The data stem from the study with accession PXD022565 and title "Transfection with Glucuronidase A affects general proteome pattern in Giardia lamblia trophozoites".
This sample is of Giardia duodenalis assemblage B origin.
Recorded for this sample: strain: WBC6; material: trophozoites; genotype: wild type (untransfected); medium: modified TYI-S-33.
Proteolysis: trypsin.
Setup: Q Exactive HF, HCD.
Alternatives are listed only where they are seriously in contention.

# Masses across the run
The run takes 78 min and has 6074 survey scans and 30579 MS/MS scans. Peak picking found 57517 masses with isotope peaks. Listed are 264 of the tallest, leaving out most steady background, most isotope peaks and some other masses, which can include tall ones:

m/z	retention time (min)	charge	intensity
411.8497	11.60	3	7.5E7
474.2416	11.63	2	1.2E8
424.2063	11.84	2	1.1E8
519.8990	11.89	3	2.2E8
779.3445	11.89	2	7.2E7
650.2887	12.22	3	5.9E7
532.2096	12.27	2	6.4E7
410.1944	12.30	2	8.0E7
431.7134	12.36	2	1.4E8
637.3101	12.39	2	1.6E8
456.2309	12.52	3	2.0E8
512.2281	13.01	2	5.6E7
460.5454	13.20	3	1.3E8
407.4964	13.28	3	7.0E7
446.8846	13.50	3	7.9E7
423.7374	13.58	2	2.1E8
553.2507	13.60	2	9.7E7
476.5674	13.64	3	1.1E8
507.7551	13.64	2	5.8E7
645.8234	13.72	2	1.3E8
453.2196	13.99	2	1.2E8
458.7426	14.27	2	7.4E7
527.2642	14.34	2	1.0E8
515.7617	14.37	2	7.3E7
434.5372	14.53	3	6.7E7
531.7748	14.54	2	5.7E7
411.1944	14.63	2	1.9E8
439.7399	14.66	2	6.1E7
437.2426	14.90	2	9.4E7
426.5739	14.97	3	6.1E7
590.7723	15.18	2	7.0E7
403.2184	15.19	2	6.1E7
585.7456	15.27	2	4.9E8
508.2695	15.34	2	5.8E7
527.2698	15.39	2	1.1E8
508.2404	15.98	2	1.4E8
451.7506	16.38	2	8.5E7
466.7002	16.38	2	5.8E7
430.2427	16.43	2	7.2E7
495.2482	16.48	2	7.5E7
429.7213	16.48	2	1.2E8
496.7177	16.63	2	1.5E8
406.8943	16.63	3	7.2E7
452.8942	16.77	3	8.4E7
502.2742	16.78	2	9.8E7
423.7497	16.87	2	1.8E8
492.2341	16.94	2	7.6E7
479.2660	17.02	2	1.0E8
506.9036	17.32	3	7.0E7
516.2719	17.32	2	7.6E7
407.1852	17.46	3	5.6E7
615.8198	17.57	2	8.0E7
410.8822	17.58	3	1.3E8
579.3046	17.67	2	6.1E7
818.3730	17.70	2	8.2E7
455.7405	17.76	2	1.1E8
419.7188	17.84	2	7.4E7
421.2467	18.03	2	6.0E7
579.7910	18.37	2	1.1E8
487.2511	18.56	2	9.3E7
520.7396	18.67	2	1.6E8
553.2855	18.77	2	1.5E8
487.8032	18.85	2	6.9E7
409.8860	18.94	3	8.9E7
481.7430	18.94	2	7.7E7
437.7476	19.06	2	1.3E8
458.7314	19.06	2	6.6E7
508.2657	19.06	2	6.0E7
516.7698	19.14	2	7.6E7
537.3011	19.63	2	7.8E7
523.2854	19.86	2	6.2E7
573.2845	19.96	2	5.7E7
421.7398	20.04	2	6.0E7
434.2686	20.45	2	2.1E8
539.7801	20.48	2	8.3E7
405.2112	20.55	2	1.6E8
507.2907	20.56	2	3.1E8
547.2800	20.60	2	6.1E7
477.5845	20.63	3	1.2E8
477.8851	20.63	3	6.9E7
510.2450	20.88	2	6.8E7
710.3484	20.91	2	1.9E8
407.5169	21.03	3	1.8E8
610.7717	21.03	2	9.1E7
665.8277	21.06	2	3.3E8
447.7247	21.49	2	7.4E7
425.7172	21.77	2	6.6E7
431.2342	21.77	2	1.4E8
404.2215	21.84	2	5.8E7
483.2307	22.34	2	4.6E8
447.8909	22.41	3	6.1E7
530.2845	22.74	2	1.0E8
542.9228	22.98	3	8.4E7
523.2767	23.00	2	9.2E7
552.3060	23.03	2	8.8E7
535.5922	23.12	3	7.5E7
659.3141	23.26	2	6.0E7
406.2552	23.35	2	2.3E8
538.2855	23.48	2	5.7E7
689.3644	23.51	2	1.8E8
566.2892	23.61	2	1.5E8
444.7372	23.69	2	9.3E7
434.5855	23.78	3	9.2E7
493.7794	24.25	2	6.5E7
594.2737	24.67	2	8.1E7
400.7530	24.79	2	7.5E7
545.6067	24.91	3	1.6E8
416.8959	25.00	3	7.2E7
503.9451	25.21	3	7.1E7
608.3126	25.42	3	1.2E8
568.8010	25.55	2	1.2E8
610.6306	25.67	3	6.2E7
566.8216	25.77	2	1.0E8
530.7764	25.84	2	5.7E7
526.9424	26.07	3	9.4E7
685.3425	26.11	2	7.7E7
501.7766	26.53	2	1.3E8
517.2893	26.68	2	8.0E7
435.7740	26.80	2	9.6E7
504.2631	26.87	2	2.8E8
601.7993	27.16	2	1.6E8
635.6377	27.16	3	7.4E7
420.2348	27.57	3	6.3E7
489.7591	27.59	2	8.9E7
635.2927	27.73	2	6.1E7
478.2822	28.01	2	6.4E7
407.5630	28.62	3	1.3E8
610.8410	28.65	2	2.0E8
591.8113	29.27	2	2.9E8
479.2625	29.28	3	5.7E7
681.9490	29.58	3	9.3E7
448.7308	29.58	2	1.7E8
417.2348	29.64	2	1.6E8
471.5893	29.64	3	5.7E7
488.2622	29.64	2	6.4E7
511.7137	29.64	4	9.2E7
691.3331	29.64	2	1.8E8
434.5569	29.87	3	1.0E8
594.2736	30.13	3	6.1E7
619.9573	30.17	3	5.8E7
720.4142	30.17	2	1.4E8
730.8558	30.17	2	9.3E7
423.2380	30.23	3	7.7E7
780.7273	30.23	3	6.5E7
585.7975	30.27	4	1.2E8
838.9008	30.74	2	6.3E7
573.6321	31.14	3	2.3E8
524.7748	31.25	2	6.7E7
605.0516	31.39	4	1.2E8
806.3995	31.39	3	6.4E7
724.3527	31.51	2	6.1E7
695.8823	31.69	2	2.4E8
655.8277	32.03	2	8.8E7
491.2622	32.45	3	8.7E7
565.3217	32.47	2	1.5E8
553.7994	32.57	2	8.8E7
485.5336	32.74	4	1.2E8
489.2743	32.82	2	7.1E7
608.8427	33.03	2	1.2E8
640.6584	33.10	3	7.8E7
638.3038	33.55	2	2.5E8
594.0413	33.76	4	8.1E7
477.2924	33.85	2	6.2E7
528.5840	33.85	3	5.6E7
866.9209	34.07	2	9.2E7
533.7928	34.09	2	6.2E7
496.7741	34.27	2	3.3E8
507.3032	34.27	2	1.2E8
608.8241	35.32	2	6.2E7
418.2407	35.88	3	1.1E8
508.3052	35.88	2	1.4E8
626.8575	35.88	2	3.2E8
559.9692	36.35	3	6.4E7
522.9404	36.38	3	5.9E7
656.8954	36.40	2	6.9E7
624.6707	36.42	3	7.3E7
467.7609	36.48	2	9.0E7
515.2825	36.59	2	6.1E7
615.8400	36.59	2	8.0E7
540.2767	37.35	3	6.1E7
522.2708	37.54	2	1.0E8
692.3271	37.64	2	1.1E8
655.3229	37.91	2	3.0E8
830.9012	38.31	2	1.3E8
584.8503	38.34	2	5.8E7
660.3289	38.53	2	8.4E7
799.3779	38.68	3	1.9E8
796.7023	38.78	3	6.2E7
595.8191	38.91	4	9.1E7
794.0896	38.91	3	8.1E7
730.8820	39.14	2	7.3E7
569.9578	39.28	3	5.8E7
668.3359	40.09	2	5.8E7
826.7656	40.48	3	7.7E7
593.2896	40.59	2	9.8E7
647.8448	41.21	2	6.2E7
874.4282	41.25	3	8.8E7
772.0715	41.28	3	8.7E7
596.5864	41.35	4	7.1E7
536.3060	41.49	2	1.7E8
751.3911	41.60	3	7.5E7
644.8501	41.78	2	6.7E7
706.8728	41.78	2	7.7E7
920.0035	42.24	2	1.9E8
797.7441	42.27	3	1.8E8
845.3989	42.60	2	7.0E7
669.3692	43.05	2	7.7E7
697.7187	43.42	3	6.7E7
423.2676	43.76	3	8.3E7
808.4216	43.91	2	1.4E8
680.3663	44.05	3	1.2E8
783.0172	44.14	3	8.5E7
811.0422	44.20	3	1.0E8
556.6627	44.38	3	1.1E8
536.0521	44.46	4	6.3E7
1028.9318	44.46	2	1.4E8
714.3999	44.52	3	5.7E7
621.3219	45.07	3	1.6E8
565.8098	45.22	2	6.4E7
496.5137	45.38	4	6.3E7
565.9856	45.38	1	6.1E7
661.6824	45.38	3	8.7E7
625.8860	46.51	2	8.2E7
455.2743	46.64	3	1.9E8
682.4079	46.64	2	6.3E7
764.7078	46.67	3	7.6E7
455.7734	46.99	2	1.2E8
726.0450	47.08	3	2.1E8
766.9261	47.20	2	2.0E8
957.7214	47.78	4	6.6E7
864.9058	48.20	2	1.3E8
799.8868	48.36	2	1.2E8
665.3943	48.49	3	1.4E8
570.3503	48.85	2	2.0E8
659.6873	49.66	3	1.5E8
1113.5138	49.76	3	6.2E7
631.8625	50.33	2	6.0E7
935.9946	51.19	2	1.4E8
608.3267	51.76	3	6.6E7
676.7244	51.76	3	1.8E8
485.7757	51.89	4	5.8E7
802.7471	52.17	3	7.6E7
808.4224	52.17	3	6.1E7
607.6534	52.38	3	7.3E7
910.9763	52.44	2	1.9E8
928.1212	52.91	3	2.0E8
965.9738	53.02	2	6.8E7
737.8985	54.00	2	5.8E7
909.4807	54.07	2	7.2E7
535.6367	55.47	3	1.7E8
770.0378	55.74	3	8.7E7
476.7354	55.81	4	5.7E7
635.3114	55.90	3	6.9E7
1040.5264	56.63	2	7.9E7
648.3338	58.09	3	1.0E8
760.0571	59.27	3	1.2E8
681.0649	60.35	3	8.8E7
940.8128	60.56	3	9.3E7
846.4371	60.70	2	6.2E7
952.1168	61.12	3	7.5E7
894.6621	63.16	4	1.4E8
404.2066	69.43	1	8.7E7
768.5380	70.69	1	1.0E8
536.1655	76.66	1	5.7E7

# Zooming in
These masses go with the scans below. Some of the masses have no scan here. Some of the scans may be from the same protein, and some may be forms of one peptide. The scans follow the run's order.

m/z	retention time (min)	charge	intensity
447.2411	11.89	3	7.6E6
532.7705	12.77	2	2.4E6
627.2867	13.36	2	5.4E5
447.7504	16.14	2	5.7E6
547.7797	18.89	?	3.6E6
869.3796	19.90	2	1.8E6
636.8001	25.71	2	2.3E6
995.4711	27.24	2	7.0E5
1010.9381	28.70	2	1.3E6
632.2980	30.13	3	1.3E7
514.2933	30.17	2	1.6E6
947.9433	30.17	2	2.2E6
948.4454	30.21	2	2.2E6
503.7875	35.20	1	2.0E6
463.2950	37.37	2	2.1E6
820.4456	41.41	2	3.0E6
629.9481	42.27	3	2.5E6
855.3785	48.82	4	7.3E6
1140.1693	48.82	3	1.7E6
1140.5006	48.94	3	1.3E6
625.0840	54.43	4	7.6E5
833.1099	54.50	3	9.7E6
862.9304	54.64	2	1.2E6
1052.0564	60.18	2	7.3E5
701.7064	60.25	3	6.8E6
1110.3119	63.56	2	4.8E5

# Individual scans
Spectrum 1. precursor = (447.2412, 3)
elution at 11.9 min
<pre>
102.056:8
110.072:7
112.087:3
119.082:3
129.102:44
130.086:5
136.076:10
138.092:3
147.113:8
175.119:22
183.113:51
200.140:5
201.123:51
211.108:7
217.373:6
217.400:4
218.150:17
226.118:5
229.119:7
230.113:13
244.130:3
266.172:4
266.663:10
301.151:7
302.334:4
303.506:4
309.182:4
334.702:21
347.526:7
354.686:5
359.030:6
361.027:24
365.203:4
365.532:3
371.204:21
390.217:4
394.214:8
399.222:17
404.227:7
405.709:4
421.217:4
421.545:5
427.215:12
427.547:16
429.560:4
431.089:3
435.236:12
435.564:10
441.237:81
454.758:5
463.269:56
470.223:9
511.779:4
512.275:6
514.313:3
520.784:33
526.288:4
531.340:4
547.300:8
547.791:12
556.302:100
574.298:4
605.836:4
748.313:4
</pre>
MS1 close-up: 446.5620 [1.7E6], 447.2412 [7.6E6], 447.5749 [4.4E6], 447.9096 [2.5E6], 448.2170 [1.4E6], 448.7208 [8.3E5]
Fragment matches: 102.056 [a1]; 110.072 [H immonium]; 112.087 [R-NH3 immonium]; 175.119 [y1]; 201.123 [a2]; 211.108 [b2-H2O]; 229.119 [b2]; 244.130 [int. DK]; 266.172 [y4++]; 334.702 [y5++]; 347.526 [y8+++]; 371.204 [y9+++]; 390.217 [y6-H2O++]; 399.222 [y6++]; 404.227 [y10+++]; 441.237 [prec-H2O+++]; 454.758 [y7-NH3++]; 463.269 [y7++]; 511.779 [y8-H2O++]; 512.275 [y8-NH3++]; 514.313 [y4-NH3]; 520.784 [y8++]; 531.340 [y4]; 547.300 [y9-H2O++]; 547.791 [y9-NH3++]; 556.302 [y9++]; 574.298 [b10-H2O++]; 605.836 [y10++]
Call: EVADKEHSLRR (confidence 99%)

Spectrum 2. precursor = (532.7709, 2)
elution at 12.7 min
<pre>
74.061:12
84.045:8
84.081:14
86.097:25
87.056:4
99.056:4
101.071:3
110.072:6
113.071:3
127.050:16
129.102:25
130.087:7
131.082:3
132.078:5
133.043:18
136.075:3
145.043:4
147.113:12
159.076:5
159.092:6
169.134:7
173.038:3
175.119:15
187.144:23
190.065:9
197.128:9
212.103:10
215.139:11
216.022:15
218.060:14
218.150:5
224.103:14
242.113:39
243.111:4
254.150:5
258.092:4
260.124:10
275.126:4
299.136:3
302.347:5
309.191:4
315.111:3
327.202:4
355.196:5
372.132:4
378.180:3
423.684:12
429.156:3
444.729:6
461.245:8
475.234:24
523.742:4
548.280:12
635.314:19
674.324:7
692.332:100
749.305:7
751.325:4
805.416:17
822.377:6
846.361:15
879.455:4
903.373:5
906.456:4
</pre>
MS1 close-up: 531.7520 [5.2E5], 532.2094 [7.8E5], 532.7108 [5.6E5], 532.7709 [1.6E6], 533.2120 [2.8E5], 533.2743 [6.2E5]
Fragment matches: 74.061 [T immonium]; 86.097 [L/I immonium]; 131.082 [a2]; 159.076 [b2]; 175.119 [y1]; 187.144 [int. TI-CO]; 197.128 [int. TI-H2O]; 215.139 [int. TI]; 242.113 [b3-H2O]; 260.124 [b3]; 355.196 [b4-H2O]; 444.729 [y10-H2O++]; 461.245 [y5]; 548.280 [y6]; 635.314 [y7]; 674.324 [y8-H2O]; 692.332 [y8]; 805.416 [y9]; 906.456 [y10]
Call: ASTIGSSGAGTR (confidence 99%)
Further peaks fit a co-eluting peptide: C[Carbamidomethyl]GPNC[Carbamidomethyl]PC[Carbamidomethyl]AK/2 at m/z 532.21, with 147.113 [y1]; 218.060 [b2]; 218.150 [y2]; 315.111 [b3]; 378.180 [y3]; 429.156 [b4]; 475.234 [y4]; 749.305 [y6]; 846.361 [y7]

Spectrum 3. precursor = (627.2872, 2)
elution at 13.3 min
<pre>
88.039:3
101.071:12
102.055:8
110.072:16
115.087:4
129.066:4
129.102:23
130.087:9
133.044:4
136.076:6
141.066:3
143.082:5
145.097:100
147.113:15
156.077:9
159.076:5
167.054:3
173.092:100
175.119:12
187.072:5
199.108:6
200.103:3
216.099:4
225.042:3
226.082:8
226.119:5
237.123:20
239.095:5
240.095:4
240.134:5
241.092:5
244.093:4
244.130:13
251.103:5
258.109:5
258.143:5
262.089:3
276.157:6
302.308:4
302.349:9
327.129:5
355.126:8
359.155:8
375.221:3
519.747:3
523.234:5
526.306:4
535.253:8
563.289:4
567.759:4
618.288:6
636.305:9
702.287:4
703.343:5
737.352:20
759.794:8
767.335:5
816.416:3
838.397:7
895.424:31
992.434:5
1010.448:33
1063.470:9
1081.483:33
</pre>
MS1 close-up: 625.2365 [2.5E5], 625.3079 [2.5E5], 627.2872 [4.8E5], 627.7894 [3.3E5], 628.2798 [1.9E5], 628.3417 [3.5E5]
Fragment matches: 88.039 [D immonium]; 102.055 [E immonium]; 115.087 [int. AA-CO]; 129.102 [y1-H2O]; 130.087 [y1-NH3]; 133.044 [C(cam) immonium]; 141.066 [int. GT-H2O]; 143.082 [int. AA]; 145.097 [a2]; 147.113 [y1]; 159.076 [int. GT]; 173.092 [b2]; 187.072 [int. AD]; 226.119 [b3-H2O]; 244.093 [int. ADG]; 244.130 [b3]; 258.109 [int. AAD]; 258.143 [y2-H2O]; 276.157 [y2]; 359.155 [b4]; 375.221 [y3]; 535.253 [y4]; 567.759 [y11-H2O++]; 618.288 [prec-H2O++]; 636.305 [y5]; 737.352 [y6]; 838.397 [y7]; 895.424 [y8]; 992.434 [y9-H2O]; 1010.448 [y9]; 1063.470 [y10-H2O]; 1081.483 [y10]
Call: TAADGTTTC[Carbamidomethyl]VEK (confidence 99%)
From: Variant-specific surface protein (QR46_2886, A0A132NSN3)

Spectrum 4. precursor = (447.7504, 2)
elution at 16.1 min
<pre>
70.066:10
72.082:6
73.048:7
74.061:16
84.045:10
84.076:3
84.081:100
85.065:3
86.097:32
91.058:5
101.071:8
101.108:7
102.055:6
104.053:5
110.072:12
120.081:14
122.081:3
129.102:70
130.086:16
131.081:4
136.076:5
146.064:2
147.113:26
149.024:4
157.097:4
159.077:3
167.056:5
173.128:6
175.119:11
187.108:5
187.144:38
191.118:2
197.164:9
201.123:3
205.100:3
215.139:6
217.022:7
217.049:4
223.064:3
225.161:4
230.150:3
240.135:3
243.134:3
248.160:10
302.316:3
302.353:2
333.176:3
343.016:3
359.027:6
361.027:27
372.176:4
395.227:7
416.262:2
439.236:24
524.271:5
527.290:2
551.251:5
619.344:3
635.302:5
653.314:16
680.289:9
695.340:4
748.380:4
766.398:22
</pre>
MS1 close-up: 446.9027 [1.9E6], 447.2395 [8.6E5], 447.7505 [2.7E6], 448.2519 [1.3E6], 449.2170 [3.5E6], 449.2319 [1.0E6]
Fragment matches: 74.061 [T immonium]; 84.045 [E-H2O immonium]; 84.081 [K-NH3 immonium]; 86.097 [L/I immonium]; 101.108 [a1]; 102.055 [E immonium]; 120.081 [F immonium]; 129.102 [y1-H2O]; 130.086 [y1-NH3]; 147.113 [y1]; 225.161 [b2-NH3]; 230.150 [y2-H2O]; 248.160 [y2]; 372.176 [int. LEE]; 395.227 [y3]; 439.236 [prec-NH3++]; 524.271 [y4]; 635.302 [y5-H2O]; 653.314 [y5]; 748.380 [b6]; 766.398 [y6]
Call: KLEEFTK (confidence 99%)

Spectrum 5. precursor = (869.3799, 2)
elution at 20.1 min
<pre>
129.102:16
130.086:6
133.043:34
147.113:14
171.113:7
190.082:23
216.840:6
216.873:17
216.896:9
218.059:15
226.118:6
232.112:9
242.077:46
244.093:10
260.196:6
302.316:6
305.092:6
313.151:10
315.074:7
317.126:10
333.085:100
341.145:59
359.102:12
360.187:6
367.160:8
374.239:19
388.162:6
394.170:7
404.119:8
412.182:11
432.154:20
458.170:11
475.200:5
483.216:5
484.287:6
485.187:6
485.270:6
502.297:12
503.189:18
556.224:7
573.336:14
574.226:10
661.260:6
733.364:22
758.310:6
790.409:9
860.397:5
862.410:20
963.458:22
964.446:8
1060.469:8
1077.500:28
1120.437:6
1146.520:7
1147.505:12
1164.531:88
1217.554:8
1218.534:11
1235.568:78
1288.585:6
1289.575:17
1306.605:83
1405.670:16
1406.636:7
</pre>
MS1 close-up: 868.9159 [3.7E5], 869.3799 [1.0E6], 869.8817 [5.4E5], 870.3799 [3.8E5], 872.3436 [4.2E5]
Fragment matches: 129.102 [y1-H2O]; 130.086 [y1-NH3]; 133.043 [C(cam) immonium]; 147.113 [y1]; 171.113 [int. VA]; 218.059 [int. GC[Carbamidomethyl]]; 260.196 [y2]; 305.092 [a3]; 315.074 [b3-H2O]; 317.126 [int. GC[Carbamidomethyl]V]; 333.085 [b3]; 374.239 [y3]; 388.162 [int. GC[Carbamidomethyl]VA]; 432.154 [b4]; 475.200 [a5]; 484.287 [y4-H2O]; 485.187 [b5-H2O]; 485.270 [y4-NH3]; 502.297 [y4]; 503.189 [b5]; 556.224 [b6-H2O]; 573.336 [y5]; 574.226 [b6]; 661.260 [b7]; 733.364 [y6]; 862.410 [y7]; 963.458 [y8]; 1060.469 [y9-NH3]; 1077.500 [y9]; 1146.520 [y10-H2O]; 1147.505 [y10-NH3]; 1164.531 [y10]; 1217.554 [y11-H2O]; 1218.534 [y11-NH3]; 1235.568 [y11]; 1288.585 [y12-H2O]; 1289.575 [y12-NH3]; 1306.605 [y12]; 1405.670 [y13]
Call: DGC[Carbamidomethyl]VAASNTEC[Carbamidomethyl]AQNLK (confidence 99%)

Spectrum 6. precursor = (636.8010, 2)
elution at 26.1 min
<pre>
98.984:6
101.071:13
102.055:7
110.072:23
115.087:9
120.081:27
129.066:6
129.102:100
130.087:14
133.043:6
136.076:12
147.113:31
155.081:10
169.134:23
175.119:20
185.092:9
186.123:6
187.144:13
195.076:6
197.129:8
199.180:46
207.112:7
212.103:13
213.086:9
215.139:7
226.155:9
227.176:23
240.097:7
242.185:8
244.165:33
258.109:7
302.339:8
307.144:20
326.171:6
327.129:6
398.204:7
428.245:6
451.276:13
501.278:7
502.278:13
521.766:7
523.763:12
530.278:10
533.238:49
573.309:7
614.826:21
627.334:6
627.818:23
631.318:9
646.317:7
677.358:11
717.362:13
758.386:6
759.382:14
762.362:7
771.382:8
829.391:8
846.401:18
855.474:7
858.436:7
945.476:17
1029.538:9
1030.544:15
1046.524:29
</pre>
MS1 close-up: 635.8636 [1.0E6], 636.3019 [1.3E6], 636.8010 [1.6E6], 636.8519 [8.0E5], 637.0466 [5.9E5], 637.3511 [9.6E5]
Fragment matches: 102.055 [E immonium]; 129.102 [y1-H2O]; 130.087 [y1-NH3]; 133.043 [C(cam) immonium]; 147.113 [y1]; 212.103 [int. GGP]; 307.144 [y2]; 326.171 [int. PVE]; 327.129 [b4]; 521.766 [y9++]; 533.238 [y4]; 646.317 [y5]; 717.362 [y6]; 846.401 [y7]; 945.476 [y8]
Call: DGGPVEALPEC[Carbamidomethyl]K with an M+1 precursor (confidence 99%)

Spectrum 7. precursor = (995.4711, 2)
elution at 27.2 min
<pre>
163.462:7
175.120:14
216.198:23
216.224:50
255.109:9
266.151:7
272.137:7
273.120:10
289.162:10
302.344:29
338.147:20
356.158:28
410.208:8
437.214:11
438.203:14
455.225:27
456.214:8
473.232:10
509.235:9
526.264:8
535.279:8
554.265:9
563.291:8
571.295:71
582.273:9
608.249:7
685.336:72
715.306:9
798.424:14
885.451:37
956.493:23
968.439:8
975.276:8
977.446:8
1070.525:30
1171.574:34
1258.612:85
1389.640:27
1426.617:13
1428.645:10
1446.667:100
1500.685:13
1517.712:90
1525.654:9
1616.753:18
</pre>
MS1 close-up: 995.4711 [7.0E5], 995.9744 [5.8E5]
Fragment matches: 175.120 [y1]; 255.109 [b3-H2O]; 272.137 [y2-NH3]; 273.120 [b3]; 289.162 [y2]; 356.158 [b4-H2O]; 455.225 [b5-H2O]; 456.214 [b5-NH3]; 473.232 [b5]; 526.264 [b6-H2O]; 554.265 [y5-NH3]; 571.295 [y5]; 685.336 [y6]; 715.306 [b8-NH3]; 798.424 [y7]; 885.451 [y8]; 956.493 [y9]; 1070.525 [y10]; 1171.574 [y11]; 1258.612 [y12]; 1389.640 [y13]; 1428.645 [y14-H2O]; 1446.667 [y14]; 1500.685 [y15-NH3]; 1517.712 [y15]; 1616.753 [y16]
Call: GNTTVAGMSTNASINPNANR (confidence 99%)

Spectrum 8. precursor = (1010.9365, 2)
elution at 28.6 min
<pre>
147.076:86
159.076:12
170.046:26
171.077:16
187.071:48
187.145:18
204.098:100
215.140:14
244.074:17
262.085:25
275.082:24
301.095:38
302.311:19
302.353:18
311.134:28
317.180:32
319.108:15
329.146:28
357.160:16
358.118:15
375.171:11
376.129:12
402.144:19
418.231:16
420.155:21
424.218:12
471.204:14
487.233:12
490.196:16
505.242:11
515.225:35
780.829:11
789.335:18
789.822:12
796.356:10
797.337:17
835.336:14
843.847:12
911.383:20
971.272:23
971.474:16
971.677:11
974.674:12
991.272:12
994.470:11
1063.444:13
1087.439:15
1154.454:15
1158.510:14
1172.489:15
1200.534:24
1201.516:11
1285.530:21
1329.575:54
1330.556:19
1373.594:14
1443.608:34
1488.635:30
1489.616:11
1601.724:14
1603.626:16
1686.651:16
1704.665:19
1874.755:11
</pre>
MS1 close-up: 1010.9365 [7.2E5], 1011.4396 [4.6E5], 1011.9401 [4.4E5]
Fragment matches: 147.076 [y1]; 159.076 [b2]; 187.071 [y2-NH3]; 187.145 [int. TI-CO]; 204.098 [y2]; 215.140 [int. TI]; 244.074 [int. TC[Carbamidomethyl]-H2O]; 262.085 [int. TC[Carbamidomethyl]]; 275.082 [int. NC[Carbamidomethyl]]; 301.095 [b3-H2O]; 317.180 [y3]; 319.108 [b3]; 357.160 [int. C[Carbamidomethyl]TI-H2O]; 358.118 [int. NC[Carbamidomethyl]T-H2O]; 375.171 [int. C[Carbamidomethyl]TI]; 376.129 [int. NC[Carbamidomethyl]T]; 402.144 [b4-H2O]; 418.231 [y4]; 420.155 [b4]; 490.196 [int. C[Carbamidomethyl]TID]; 515.225 [b5-H2O]; 843.847 [b15-H2O++]; 1087.439 [b10]; 1158.510 [y10]; 1200.534 [b11]; 1329.575 [b12]; 1373.594 [y12]; 1443.608 [b13]; 1488.635 [y13]; 1601.724 [y14]; 1603.626 [b14]; 1686.651 [b15-H2O]; 1704.665 [b15]
Call: GTC[Carbamidomethyl]TIDNTSHLENC[Carbamidomethyl]TLGQ (confidence 99%)

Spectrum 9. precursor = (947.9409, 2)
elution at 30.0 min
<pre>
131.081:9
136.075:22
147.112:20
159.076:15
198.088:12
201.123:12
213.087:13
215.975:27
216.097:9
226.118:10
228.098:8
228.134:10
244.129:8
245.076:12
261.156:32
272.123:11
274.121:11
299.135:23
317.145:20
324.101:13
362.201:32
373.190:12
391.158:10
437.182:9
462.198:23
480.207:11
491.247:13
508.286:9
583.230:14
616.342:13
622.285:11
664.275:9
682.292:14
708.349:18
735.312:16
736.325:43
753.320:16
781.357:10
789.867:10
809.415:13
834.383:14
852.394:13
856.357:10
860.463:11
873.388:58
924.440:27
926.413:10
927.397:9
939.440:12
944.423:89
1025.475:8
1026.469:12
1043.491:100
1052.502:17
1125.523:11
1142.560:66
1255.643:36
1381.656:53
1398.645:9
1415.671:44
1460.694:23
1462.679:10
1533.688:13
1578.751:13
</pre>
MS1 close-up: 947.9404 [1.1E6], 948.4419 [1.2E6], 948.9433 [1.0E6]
Fragment matches: 131.081 [a2]; 136.075 [Y immonium]; 147.112 [y1]; 159.076 [b2]; 198.088 [b3-H2O]; 216.097 [b3]; 244.129 [y2-NH3]; 261.156 [y2]; 274.121 [int. C[Carbamidomethyl]L]; 299.135 [b4-H2O]; 317.145 [b4]; 324.101 [int. YC[Carbamidomethyl]]; 362.201 [y3]; 373.190 [int. C[Carbamidomethyl]LV]; 437.182 [int. YC[Carbamidomethyl]L]; 462.198 [b5-H2O]; 480.207 [b5]; 491.247 [y4]; 622.285 [y5]; 708.349 [y12++]; 735.312 [b7-H2O]; 736.325 [y6]; 753.320 [b7]; 781.357 [y13-NH3++]; 789.867 [y13++]; 834.383 [b8-H2O]; 852.394 [b8]; 856.357 [y7-NH3]; 873.388 [y7]; 926.413 [y8-H2O]; 927.397 [y8-NH3]; 939.440 [prec-NH3++]; 944.423 [y8]; 1025.475 [y9-H2O]; 1026.469 [y9-NH3]; 1043.491 [y9]; 1125.523 [y10-NH3]; 1142.560 [y10]; 1255.643 [y11]; 1398.645 [y12-NH3]; 1415.671 [y12]; 1533.688 [b14]; 1578.751 [y13]
Call: ASGTYC[Carbamidomethyl]LVVAHNMETNK (confidence 99%)

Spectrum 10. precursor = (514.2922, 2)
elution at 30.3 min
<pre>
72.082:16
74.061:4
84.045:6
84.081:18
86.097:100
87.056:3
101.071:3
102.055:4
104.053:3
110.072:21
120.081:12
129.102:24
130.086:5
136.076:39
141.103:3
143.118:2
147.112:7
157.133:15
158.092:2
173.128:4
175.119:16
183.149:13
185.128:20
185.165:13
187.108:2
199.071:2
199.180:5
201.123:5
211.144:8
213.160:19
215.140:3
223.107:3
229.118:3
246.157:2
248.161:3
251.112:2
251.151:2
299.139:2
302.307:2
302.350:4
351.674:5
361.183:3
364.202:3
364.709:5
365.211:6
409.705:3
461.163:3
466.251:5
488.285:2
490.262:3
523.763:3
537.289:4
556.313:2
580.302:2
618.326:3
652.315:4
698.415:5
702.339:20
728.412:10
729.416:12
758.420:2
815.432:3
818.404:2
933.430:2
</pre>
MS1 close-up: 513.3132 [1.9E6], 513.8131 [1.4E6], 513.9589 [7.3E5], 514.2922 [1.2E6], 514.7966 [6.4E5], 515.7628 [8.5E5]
Fragment matches: 72.082 [V immonium]; 74.061 [T immonium]; 86.097 [L/I immonium]; 158.092 [y1-NH3]; 175.119 [y1]; 185.165 [a2]; 213.160 [b2]; 351.674 [y6++]; 490.262 [y4]; 702.339 [y6]; 815.432 [y7]
Call: VLIPDDVTR (confidence 98%)
Further peaks fit a co-eluting peptide: C[Carbamidomethyl]YHSSYPLLDAEKEADR/4 at m/z 514.24, with 361.183 [y3]; 461.163 [b3]; 818.404 [y7]; 933.430 [y8]

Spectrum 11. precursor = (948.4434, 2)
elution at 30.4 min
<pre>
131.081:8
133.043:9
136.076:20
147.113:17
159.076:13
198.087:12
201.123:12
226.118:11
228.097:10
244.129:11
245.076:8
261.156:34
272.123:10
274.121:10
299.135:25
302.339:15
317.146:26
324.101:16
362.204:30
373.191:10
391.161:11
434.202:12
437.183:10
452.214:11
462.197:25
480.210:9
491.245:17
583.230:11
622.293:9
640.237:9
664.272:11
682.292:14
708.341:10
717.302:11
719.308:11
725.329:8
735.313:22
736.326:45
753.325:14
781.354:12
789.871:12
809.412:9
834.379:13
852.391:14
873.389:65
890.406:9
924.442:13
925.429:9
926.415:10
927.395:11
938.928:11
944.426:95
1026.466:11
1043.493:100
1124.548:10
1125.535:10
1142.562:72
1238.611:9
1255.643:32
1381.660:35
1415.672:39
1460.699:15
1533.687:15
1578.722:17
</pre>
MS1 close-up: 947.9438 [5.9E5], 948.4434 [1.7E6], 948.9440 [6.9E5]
Fragment matches: 131.081 [a2]; 133.043 [C(cam) immonium]; 136.076 [Y immonium]; 147.113 [y1]; 159.076 [b2]; 198.087 [b3-H2O]; 244.129 [y2-NH3]; 261.156 [y2]; 274.121 [int. C[Carbamidomethyl]L]; 299.135 [b4-H2O]; 317.146 [b4]; 324.101 [int. YC[Carbamidomethyl]]; 362.204 [y3]; 373.191 [int. C[Carbamidomethyl]LV]; 437.183 [int. YC[Carbamidomethyl]L]; 452.214 [a5]; 462.197 [b5-H2O]; 480.210 [b5]; 491.245 [y4]; 622.293 [y5]; 640.237 [b6]; 708.341 [y12++]; 719.308 [y6-NH3]; 725.329 [a7]; 735.313 [b7-H2O]; 736.326 [y6]; 753.325 [b7]; 781.354 [y13-NH3++]; 789.871 [y13++]; 834.379 [b8-H2O]; 852.391 [b8]; 873.389 [y7]; 926.415 [y8-H2O]; 927.395 [y8-NH3]; 938.928 [prec-H2O++]; 944.426 [y8]; 1026.466 [y9-NH3]; 1043.493 [y9]; 1124.548 [y10-H2O]; 1125.535 [y10-NH3]; 1142.562 [y10]; 1238.611 [y11-NH3]; 1255.643 [y11]; 1415.672 [y12]; 1533.687 [b14]; 1578.722 [y13]
Call: ASGTYC[Carbamidomethyl]LVVAHNMETNK with an M+1 precursor (confidence 99%)

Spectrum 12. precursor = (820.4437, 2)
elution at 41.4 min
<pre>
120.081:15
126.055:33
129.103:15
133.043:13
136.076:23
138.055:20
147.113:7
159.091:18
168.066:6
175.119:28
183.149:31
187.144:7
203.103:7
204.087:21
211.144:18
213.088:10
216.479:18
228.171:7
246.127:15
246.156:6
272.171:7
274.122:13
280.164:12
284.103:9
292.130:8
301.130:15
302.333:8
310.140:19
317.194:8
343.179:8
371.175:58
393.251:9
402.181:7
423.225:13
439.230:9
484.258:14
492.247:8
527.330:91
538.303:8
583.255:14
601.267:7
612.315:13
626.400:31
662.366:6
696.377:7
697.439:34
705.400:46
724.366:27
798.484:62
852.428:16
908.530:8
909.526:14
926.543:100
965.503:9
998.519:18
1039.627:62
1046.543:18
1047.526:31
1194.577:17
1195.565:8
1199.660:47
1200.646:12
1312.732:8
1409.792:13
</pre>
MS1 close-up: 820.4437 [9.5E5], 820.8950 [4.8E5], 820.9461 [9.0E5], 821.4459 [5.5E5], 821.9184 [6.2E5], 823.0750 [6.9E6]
Fragment matches: 133.043 [C(cam) immonium]; 175.119 [y1]; 183.149 [int. PL-CO]; 203.103 [a2]; 211.144 [int. PL]; 213.088 [b2-H2O]; 246.127 [int. LC[Carbamidomethyl]-CO]; 246.156 [y2]; 274.122 [int. LC[Carbamidomethyl]]; 310.140 [b3-H2O]; 317.194 [y3]; 371.175 [int. PLC[Carbamidomethyl]]; 402.181 [int. C[Carbamidomethyl]IQ]; 423.225 [b4-H2O]; 484.258 [int. PLC[Carbamidomethyl]I]; 527.330 [y5]; 583.255 [b5-H2O]; 601.267 [b5]; 612.315 [int. PLC[Carbamidomethyl]IQ]; 626.400 [y6]; 697.439 [y7]; 705.400 [y13++]; 798.484 [y8]; 908.530 [y9-H2O]; 926.543 [y9]; 1039.627 [y10]; 1199.660 [y11]; 1312.732 [y12]; 1409.792 [y13]
Call: ETPLC[Carbamidomethyl]IQTAVPIAAR (confidence 99%)

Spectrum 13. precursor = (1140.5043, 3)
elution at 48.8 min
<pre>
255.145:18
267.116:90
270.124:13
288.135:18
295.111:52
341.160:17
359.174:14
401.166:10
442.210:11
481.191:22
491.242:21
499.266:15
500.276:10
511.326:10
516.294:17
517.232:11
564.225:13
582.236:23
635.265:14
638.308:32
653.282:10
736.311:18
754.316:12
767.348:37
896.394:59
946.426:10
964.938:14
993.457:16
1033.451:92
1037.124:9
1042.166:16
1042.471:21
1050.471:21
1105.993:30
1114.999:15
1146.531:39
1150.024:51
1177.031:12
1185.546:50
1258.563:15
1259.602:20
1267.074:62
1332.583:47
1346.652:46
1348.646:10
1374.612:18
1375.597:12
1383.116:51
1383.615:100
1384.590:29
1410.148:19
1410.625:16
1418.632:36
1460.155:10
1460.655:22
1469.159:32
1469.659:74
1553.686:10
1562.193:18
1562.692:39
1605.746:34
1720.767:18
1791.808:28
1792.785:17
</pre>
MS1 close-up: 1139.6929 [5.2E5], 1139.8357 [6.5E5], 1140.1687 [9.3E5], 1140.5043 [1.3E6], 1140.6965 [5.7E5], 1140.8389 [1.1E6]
Fragment matches: 267.116 [a2]; 270.124 [int. WT-H2O]; 288.135 [int. WT]; 295.111 [b2]; 481.191 [b3]; 491.242 [y4]; 517.232 [y8++]; 564.225 [b4-H2O]; 582.236 [b4]; 635.265 [b5-H2O]; 638.308 [y5]; 653.282 [b5]; 736.311 [b6-H2O]; 754.316 [b6]; 767.348 [y6]; 896.394 [y7]; 964.938 [y16++]; 993.457 [y17++]; 1033.451 [y8]; 1050.471 [y18++]; 1105.993 [y19-NH3++]; 1146.531 [y9]; 1150.024 [y20++]; 1177.031 [y21-NH3++]; 1185.546 [y21++]; 1258.563 [y22-NH3++]; 1259.602 [y10]; 1267.074 [y22++]; 1332.583 [y23++]; 1346.652 [y11]; 1374.612 [y24-NH3++]; 1383.116 [y24++]; 1383.615 [y24++ iso1]; 1418.632 [y25++]; 1460.155 [y26-H2O++]; 1460.655 [y26-NH3++]; 1469.159 [y26++]; 1469.659 [y26++ iso1]; 1553.686 [y27-NH3++]; 1562.193 [y27++]; 1562.692 [y27++ iso1]; 1605.746 [y13]; 1720.767 [y14]; 1791.808 [y15]
Call: YMWTATMYAAQNGHADC[Carbamidomethyl]VSLLHEEFGMQR with an M+2 precursor (confidence 99%)

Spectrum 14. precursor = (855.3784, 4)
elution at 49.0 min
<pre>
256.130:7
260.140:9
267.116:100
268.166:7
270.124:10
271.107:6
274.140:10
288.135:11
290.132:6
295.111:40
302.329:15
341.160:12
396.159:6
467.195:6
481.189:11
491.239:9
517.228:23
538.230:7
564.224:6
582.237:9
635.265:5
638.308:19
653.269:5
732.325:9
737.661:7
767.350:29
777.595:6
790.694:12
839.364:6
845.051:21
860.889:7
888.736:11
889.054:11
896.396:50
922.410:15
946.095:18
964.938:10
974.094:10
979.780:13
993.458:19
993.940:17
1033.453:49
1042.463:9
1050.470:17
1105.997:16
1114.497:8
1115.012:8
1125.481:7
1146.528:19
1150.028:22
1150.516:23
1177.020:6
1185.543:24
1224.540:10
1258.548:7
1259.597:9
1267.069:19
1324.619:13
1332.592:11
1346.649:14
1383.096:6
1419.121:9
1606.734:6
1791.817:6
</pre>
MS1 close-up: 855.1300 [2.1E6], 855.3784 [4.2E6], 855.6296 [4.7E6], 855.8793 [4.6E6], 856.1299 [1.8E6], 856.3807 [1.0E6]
Fragment matches: 256.130 [int. TAT-H2O]; 260.140 [int. WT-CO]; 267.116 [a2]; 270.124 [int. WT-H2O]; 274.140 [int. TAT]; 288.135 [int. WT]; 295.111 [b2]; 396.159 [int. TMY]; 467.195 [int. ATMY]; 481.189 [b3]; 491.239 [y4]; 517.228 [y8++]; 564.224 [b4-H2O]; 582.237 [b4]; 635.265 [b5-H2O]; 638.308 [y5]; 653.269 [b5]; 767.350 [y6]; 790.694 [y21+++]; 845.051 [y22+++]; 860.889 [y14++]; 888.736 [y23+++]; 896.396 [y7]; 922.410 [y24+++]; 946.095 [y25+++]; 964.938 [y16++]; 979.780 [y26+++]; 993.458 [y17++]; 1033.453 [y8]; 1050.470 [y18++]; 1105.997 [y19-NH3++]; 1114.497 [y19++]; 1146.528 [y9]; 1150.028 [y20++]; 1177.020 [y21-NH3++]; 1185.543 [y21++]; 1258.548 [y22-NH3++]; 1267.069 [y22++]; 1332.592 [y23++]; 1346.649 [y11]; 1383.096 [y24++]; 1791.817 [y15]
Call: YMWTATMYAAQNGHADC[Carbamidomethyl]VSLLHEEFGMQR with an M+1 precursor (confidence 99%)

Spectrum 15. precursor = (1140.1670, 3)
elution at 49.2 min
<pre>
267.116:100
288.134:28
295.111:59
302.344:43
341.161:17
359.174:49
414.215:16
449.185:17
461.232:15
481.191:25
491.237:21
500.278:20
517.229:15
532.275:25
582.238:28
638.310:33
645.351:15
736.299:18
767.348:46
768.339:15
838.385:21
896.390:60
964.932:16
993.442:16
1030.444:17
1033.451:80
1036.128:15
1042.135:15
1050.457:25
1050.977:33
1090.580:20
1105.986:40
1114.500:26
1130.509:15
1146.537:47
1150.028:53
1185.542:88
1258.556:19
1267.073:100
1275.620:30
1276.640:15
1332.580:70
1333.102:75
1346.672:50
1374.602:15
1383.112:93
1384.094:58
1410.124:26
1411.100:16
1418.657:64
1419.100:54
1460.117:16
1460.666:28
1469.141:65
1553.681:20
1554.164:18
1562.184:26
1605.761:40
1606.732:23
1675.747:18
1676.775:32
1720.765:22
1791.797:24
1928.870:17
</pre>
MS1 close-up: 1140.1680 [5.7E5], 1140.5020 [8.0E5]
Fragment matches: 267.116 [a2]; 288.134 [int. WT]; 295.111 [b2]; 341.161 [int. WTA-H2O]; 359.174 [int. WTA]; 481.191 [b3]; 491.237 [y4]; 517.229 [y8++]; 582.238 [b4]; 638.310 [y5]; 736.299 [b6-H2O]; 767.348 [y6]; 896.390 [y7]; 964.932 [y16++]; 993.442 [y17++]; 1033.451 [y8]; 1050.457 [y18++]; 1105.986 [y19-NH3++]; 1114.500 [y19++]; 1146.537 [y9]; 1150.028 [y20++]; 1185.542 [y21++]; 1258.556 [y22-NH3++]; 1267.073 [y22++]; 1332.580 [y23++]; 1346.672 [y11]; 1374.602 [y24-NH3++]; 1383.112 [y24++]; 1410.124 [y25-NH3++]; 1418.657 [y25++]; 1460.666 [y26-NH3++]; 1469.141 [y26++]; 1553.681 [y27-NH3++]; 1562.184 [y27++]; 1605.761 [y13]; 1720.765 [y14]; 1791.797 [y15]; 1928.870 [y16]
Call: YMWTATMYAAQNGHADC[Carbamidomethyl]VSLLHEEFGMQR with an M+1 precursor (confidence 99%)

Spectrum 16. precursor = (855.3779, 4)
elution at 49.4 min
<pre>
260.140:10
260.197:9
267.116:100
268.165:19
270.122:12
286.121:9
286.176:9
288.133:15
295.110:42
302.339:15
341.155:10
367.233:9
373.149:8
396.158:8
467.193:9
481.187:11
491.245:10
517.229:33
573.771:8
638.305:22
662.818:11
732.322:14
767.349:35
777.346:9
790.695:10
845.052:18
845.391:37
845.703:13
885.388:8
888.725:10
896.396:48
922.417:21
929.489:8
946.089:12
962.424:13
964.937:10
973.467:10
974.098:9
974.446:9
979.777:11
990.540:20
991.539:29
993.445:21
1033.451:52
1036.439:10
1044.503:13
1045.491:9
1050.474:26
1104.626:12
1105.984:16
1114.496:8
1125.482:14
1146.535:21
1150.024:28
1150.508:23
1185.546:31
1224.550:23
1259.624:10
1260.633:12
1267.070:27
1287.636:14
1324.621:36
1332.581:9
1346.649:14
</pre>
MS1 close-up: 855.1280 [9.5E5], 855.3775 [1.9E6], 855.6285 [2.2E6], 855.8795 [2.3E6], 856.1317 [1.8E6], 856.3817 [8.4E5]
Fragment matches: 260.140 [int. WT-CO]; 267.116 [a2]; 270.122 [int. WT-H2O]; 288.133 [int. WT]; 295.110 [b2]; 396.158 [int. TMY]; 467.193 [int. ATMY]; 481.187 [b3]; 491.245 [y4]; 517.229 [y8++]; 573.771 [y9++]; 638.305 [y5]; 767.349 [y6]; 790.695 [y21+++]; 845.052 [y22+++]; 845.391 [y22+++ iso1]; 888.725 [y23+++]; 896.396 [y7]; 922.417 [y24+++]; 946.089 [y25+++]; 964.937 [y16++]; 979.777 [y26+++]; 993.445 [y17++]; 1033.451 [y8]; 1036.439 [b18++]; 1050.474 [y18++]; 1105.984 [y19-NH3++]; 1114.496 [y19++]; 1146.535 [y9]; 1150.024 [y20++]; 1185.546 [y21++]; 1259.624 [y10]; 1260.633 [y10 iso1]; 1267.070 [y22++]; 1332.581 [y23++]; 1346.649 [y11]
Call: YMWTATMYAAQNGHADC[Carbamidomethyl]VSLLHEEFGMQR with an M+1 precursor (confidence 99%)

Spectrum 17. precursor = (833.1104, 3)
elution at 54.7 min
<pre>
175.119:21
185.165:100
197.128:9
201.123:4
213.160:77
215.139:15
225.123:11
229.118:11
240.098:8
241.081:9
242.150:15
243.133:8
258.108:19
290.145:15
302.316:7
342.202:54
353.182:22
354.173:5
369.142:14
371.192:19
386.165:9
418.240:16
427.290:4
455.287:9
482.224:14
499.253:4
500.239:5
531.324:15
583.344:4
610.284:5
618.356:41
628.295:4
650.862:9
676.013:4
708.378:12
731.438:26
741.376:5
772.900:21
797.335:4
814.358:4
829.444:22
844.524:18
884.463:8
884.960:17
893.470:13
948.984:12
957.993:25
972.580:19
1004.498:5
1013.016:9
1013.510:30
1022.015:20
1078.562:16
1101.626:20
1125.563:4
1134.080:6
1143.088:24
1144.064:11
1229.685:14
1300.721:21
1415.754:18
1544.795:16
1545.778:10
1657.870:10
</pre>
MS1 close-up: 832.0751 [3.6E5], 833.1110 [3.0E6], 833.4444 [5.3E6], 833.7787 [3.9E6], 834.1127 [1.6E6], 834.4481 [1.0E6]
Fragment matches: 175.119 [y1]; 185.165 [a2]; 201.123 [int. LS]; 213.160 [b2]; 215.139 [int. EL-CO]; 225.123 [int. EL-H2O]; 229.118 [int. VE]; 240.098 [int. QE-H2O]; 242.150 [int. LQ]; 243.133 [int. EL]; 258.108 [int. QE]; 290.145 [y2]; 342.202 [b3]; 353.182 [int. ELQ-H2O]; 371.192 [int. ELQ]; 386.165 [int. QEQ]; 418.240 [y3]; 427.290 [a4]; 455.287 [b4]; 499.253 [int. LQEQ]; 531.324 [y4]; 583.344 [b5]; 618.356 [y5]; 650.862 [y11++]; 708.378 [y12++]; 731.438 [y6]; 772.900 [y13++]; 829.444 [y14++]; 844.524 [y7]; 884.463 [y15-H2O++]; 884.960 [y15-NH3++]; 893.470 [y15++]; 948.984 [y16-H2O++]; 957.993 [y16++]; 972.580 [y8]; 1013.016 [y17-H2O++]; 1013.510 [y17-NH3++]; 1022.015 [y17++]; 1078.562 [y18++]; 1101.626 [y9]; 1134.080 [y19-H2O++]; 1143.088 [y19++]; 1229.685 [y10]; 1300.721 [y11]; 1415.754 [y12]; 1544.795 [y13]; 1657.870 [y14]
Call: LVELQEQLEDAQEQLLSLKDR (confidence 99%)

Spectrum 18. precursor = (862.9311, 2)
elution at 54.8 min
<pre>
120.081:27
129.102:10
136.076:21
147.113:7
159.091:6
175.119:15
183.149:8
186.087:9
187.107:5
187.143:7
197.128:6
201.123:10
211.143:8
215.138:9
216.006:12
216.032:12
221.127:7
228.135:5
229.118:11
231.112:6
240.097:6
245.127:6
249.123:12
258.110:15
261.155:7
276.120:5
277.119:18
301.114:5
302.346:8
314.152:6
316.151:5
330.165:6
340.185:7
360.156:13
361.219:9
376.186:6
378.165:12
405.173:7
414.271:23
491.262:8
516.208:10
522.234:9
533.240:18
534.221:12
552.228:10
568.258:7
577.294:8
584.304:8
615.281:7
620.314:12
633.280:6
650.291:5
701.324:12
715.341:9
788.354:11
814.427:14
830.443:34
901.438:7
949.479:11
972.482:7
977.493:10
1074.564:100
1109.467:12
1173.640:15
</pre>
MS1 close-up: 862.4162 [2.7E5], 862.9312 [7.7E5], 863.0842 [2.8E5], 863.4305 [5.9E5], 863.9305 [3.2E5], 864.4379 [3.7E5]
Fragment matches: 120.081 [F immonium]; 129.102 [y1-H2O]; 147.113 [y1]; 187.107 [y2-NH3]; 258.110 [b3-H2O]; 261.155 [y3]; 276.120 [b3]; 340.185 [int. PIE]; 360.156 [int. EMV]; 376.186 [int. FEV]; 378.165 [int. TFE]; 405.173 [b4-H2O]; 491.262 [y5]; 534.221 [b5-H2O]; 552.228 [b5]; 584.304 [int. PFPIE]; 633.280 [b6-H2O]; 830.443 [y8]; 1074.564 [y10]; 1173.640 [y11]
Call: SSTFEVPFPIEMVGGK (confidence 99%)

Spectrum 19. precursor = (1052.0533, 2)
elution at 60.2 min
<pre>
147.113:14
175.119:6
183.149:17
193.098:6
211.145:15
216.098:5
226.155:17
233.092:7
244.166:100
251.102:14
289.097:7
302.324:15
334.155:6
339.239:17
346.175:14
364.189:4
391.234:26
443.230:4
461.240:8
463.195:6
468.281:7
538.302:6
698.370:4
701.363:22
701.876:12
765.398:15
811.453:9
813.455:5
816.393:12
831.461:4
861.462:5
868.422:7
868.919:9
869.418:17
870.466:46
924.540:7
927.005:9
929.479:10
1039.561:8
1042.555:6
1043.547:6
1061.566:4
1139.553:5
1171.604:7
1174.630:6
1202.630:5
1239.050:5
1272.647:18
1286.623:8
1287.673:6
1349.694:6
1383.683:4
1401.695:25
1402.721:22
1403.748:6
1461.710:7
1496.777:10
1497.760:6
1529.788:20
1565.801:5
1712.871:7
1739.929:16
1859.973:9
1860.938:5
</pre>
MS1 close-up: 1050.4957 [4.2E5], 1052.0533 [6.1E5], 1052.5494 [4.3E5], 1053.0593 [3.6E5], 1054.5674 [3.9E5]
Fragment matches: 147.113 [y1]; 183.149 [int. LP-CO]; 211.145 [int. LP]; 226.155 [y2-H2O]; 233.092 [b2-H2O]; 244.166 [y2]; 251.102 [b2]; 339.239 [int. PIK]; 346.175 [b3-H2O]; 364.189 [b3]; 391.234 [y3]; 443.230 [b4-H2O]; 461.240 [b4]; 468.281 [int. PIKE]; 538.302 [y4]; 698.370 [int. PIKETE]; 701.363 [y5]; 701.876 [b12++]; 765.398 [y12++]; 813.455 [b7-H2O]; 816.393 [y6]; 831.461 [b7]; 861.462 [y14-H2O++]; 870.466 [y14++]; 927.005 [y15++]; 929.479 [y7]; 1042.555 [y8]; 1043.547 [prec-NH3++]; 1061.566 [b9]; 1171.604 [y9]; 1174.630 [b10]; 1272.647 [y10]; 1383.683 [y11-H2O]; 1401.695 [y11]; 1529.788 [y12]; 1565.801 [b13]; 1712.871 [b14]; 1739.929 [y14]; 1859.973 [b15]
Call: YSLPIKETEIIDYFFPK (confidence 99%)

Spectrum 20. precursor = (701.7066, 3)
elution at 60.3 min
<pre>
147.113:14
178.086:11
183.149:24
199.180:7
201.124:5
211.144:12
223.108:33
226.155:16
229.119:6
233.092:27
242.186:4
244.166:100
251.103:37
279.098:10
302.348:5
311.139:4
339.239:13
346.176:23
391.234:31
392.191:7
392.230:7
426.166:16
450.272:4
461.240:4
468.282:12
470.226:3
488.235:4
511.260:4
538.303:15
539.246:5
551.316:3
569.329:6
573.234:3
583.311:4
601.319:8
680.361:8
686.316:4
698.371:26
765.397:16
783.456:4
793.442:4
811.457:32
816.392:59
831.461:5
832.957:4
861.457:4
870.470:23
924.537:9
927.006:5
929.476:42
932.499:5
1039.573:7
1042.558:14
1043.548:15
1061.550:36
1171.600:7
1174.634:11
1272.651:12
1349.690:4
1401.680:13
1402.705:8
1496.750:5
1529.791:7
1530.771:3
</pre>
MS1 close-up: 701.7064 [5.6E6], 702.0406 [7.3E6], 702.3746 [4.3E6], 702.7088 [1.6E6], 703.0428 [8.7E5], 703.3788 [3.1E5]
The same neutral mass as scan 19, at another charge and at about the same time. Recurring here: scan 19's y7, y8, y9, y10, y12, y12++, y14++ and y15++.
Fragment matches: 147.113 [y1]; 183.149 [int. LP-CO]; 201.124 [int. SL]; 211.144 [int. LP]; 223.108 [a2]; 226.155 [y2-H2O]; 229.119 [int. ID]; 233.092 [b2-H2O]; 242.186 [int. IK]; 244.166 [y2]; 251.103 [b2]; 279.098 [int. DY]; 311.139 [int. YF]; 339.239 [int. PIK]; 346.176 [b3-H2O]; 391.234 [y3]; 426.166 [int. DYF]; 461.240 [b4]; 468.282 [int. PIKE]; 488.235 [int. KETE]; 538.303 [y4]; 539.246 [int. IDYF]; 569.329 [int. PIKET]; 573.234 [int. DYFF]; 698.371 [int. PIKETE]; 765.397 [y12++]; 816.392 [y6]; 831.461 [b7]; 861.457 [y14-H2O++]; 870.470 [y14++]; 927.006 [y15++]; 929.476 [y7]; 1042.558 [y8]; 1043.548 [b9-H2O]; 1061.550 [b9]; 1171.600 [y9]; 1174.634 [b10]; 1272.651 [y10]; 1529.791 [y12]
Call: YSLPIKETEIIDYFFPK (confidence 99%)

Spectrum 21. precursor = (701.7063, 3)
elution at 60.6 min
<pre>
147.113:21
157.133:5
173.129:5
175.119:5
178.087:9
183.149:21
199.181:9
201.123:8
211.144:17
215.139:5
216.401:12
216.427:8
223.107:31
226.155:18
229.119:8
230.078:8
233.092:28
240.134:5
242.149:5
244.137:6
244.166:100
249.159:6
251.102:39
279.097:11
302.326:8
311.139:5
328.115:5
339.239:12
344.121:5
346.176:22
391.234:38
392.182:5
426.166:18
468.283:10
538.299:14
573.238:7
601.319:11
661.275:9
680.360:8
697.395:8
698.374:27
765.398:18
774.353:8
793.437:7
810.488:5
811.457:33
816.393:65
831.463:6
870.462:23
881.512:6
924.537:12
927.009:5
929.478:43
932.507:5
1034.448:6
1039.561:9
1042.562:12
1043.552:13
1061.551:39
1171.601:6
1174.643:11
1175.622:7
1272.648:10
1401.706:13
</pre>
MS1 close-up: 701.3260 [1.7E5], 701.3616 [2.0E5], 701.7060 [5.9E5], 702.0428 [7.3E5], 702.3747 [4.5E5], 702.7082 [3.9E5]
The same precursor as scan 20 and at about the same time. Shared peaks include that scan's y6, y7, y8, y9, y10, y12++, y14++ and y15++.
Fragment matches: 147.113 [y1]; 173.129 [int. SL-CO]; 183.149 [int. LP-CO]; 201.123 [int. SL]; 211.144 [int. LP]; 223.107 [a2]; 226.155 [y2-H2O]; 229.119 [int. ID]; 233.092 [b2-H2O]; 244.166 [y2]; 251.102 [b2]; 279.097 [int. DY]; 311.139 [int. YF]; 339.239 [int. PIK]; 346.176 [b3-H2O]; 391.234 [y3]; 392.182 [int. IDY]; 426.166 [int. DYF]; 468.283 [int. PIKE]; 538.299 [y4]; 573.238 [int. DYFF]; 698.374 [int. PIKETE]; 765.398 [y12++]; 816.393 [y6]; 831.463 [b7]; 870.462 [y14++]; 927.009 [y15++]; 929.478 [y7]; 932.507 [b8]; 1042.562 [y8]; 1061.551 [b9]; 1171.601 [y9]; 1174.643 [b10]; 1272.648 [y10]; 1401.706 [y11]
Call: YSLPIKETEIIDYFFPK (confidence 99%)

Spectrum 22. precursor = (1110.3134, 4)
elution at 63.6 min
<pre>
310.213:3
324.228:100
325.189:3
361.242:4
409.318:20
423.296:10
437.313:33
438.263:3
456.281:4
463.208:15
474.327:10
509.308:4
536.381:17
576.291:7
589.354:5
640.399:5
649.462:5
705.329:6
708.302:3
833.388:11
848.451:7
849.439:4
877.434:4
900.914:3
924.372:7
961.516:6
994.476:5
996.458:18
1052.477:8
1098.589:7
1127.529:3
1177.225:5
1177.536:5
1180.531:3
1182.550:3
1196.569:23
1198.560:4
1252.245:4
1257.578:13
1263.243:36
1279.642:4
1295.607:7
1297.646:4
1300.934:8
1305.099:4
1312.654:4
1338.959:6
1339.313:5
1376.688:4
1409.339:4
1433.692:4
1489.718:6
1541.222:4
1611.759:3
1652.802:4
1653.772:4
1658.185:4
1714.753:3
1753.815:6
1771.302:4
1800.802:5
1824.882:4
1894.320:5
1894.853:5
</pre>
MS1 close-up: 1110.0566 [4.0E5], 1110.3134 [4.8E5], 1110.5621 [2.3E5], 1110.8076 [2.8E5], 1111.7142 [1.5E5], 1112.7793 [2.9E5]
Fragment matches: 310.213 [b3]; 324.228 [int. IPL]; 361.242 [y3]; 423.296 [b4]; 437.313 [int. IPLL]; 474.327 [y4]; 536.381 [b5]; 589.354 [y5]; 649.462 [b6]; 848.451 [y7]; 877.434 [y14++]; 994.476 [y16++]; 1098.589 [y9]; 1127.529 [y29+++]; 1263.243 [y32+++]; 1295.607 [y22-H2O++]; 1297.646 [b23-H2O++]; 1300.934 [y33+++]; 1489.718 [y12]; 1652.802 [y13]; 1653.772 [y28-NH3++]; 1824.882 [y15]
Call: VIPLLIPYFGNETDKQGYTALDYATYNNYHLC[Carbamidomethyl]VDLLTK with an M+2 precursor (confidence 65%); alternatively VIPLLIPYFGNETDKQ[Deamidated]GYTALDYATYNNYHLC[Carbamidomethyl]VDLLTK with an M+1 precursor (confidence 10%); alternatively VIPLLIPYFGN[Deamidated]ETDKQGYTALDYATYNNYHLC[Carbamidomethyl]VDLLTK with an M+1 precursor (confidence 10%); alternatively none of these (confidence 15%)

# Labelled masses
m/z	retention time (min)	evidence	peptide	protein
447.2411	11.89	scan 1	EVADKEHSLRR	-
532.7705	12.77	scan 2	ASTIGSSGAGTR	-
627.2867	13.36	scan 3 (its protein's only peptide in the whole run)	TAADGTTTC[Carbamidomethyl]VEK	Variant-specific surface protein (A0A132NSN3) (rests on one peptide)
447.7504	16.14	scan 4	KLEEFTK	-
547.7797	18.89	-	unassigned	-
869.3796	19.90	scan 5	DGC[Carbamidomethyl]VAASNTEC[Carbamidomethyl]AQNLK	-
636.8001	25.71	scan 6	DGGPVEALPEC[Carbamidomethyl]K with an M+1 precursor	-
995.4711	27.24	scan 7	GNTTVAGMSTNASINPNANR	-
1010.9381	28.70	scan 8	GTC[Carbamidomethyl]TIDNTSHLENC[Carbamidomethyl]TLGQ	-
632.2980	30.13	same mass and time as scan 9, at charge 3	ASGTYC[Carbamidomethyl]LVVAHNMETNK	-
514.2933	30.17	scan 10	VLIPDDVTR	-
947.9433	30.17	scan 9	ASGTYC[Carbamidomethyl]LVVAHNMETNK	-
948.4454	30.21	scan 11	ASGTYC[Carbamidomethyl]LVVAHNMETNK with an M+1 precursor	-
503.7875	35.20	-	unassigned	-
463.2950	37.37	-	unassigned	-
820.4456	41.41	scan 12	ETPLC[Carbamidomethyl]IQTAVPIAAR	-
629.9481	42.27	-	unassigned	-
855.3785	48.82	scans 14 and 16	YMWTATMYAAQNGHADC[Carbamidomethyl]VSLLHEEFGMQR with an M+1 precursor	-
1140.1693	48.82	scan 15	YMWTATMYAAQNGHADC[Carbamidomethyl]VSLLHEEFGMQR with an M+1 precursor	-
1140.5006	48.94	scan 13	YMWTATMYAAQNGHADC[Carbamidomethyl]VSLLHEEFGMQR with an M+2 precursor	-
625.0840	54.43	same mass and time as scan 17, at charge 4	LVELQEQLEDAQEQLLSLKDR	-
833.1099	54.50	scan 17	LVELQEQLEDAQEQLLSLKDR	-
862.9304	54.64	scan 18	SSTFEVPFPIEMVGGK	-
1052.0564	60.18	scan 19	YSLPIKETEIIDYFFPK	-
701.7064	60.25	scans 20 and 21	YSLPIKETEIIDYFFPK	-
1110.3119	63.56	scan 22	VIPLLIPYFGNETDKQGYTALDYATYNNYHLC[Carbamidomethyl]VDLLTK with an M+2 precursor (uncertain)	-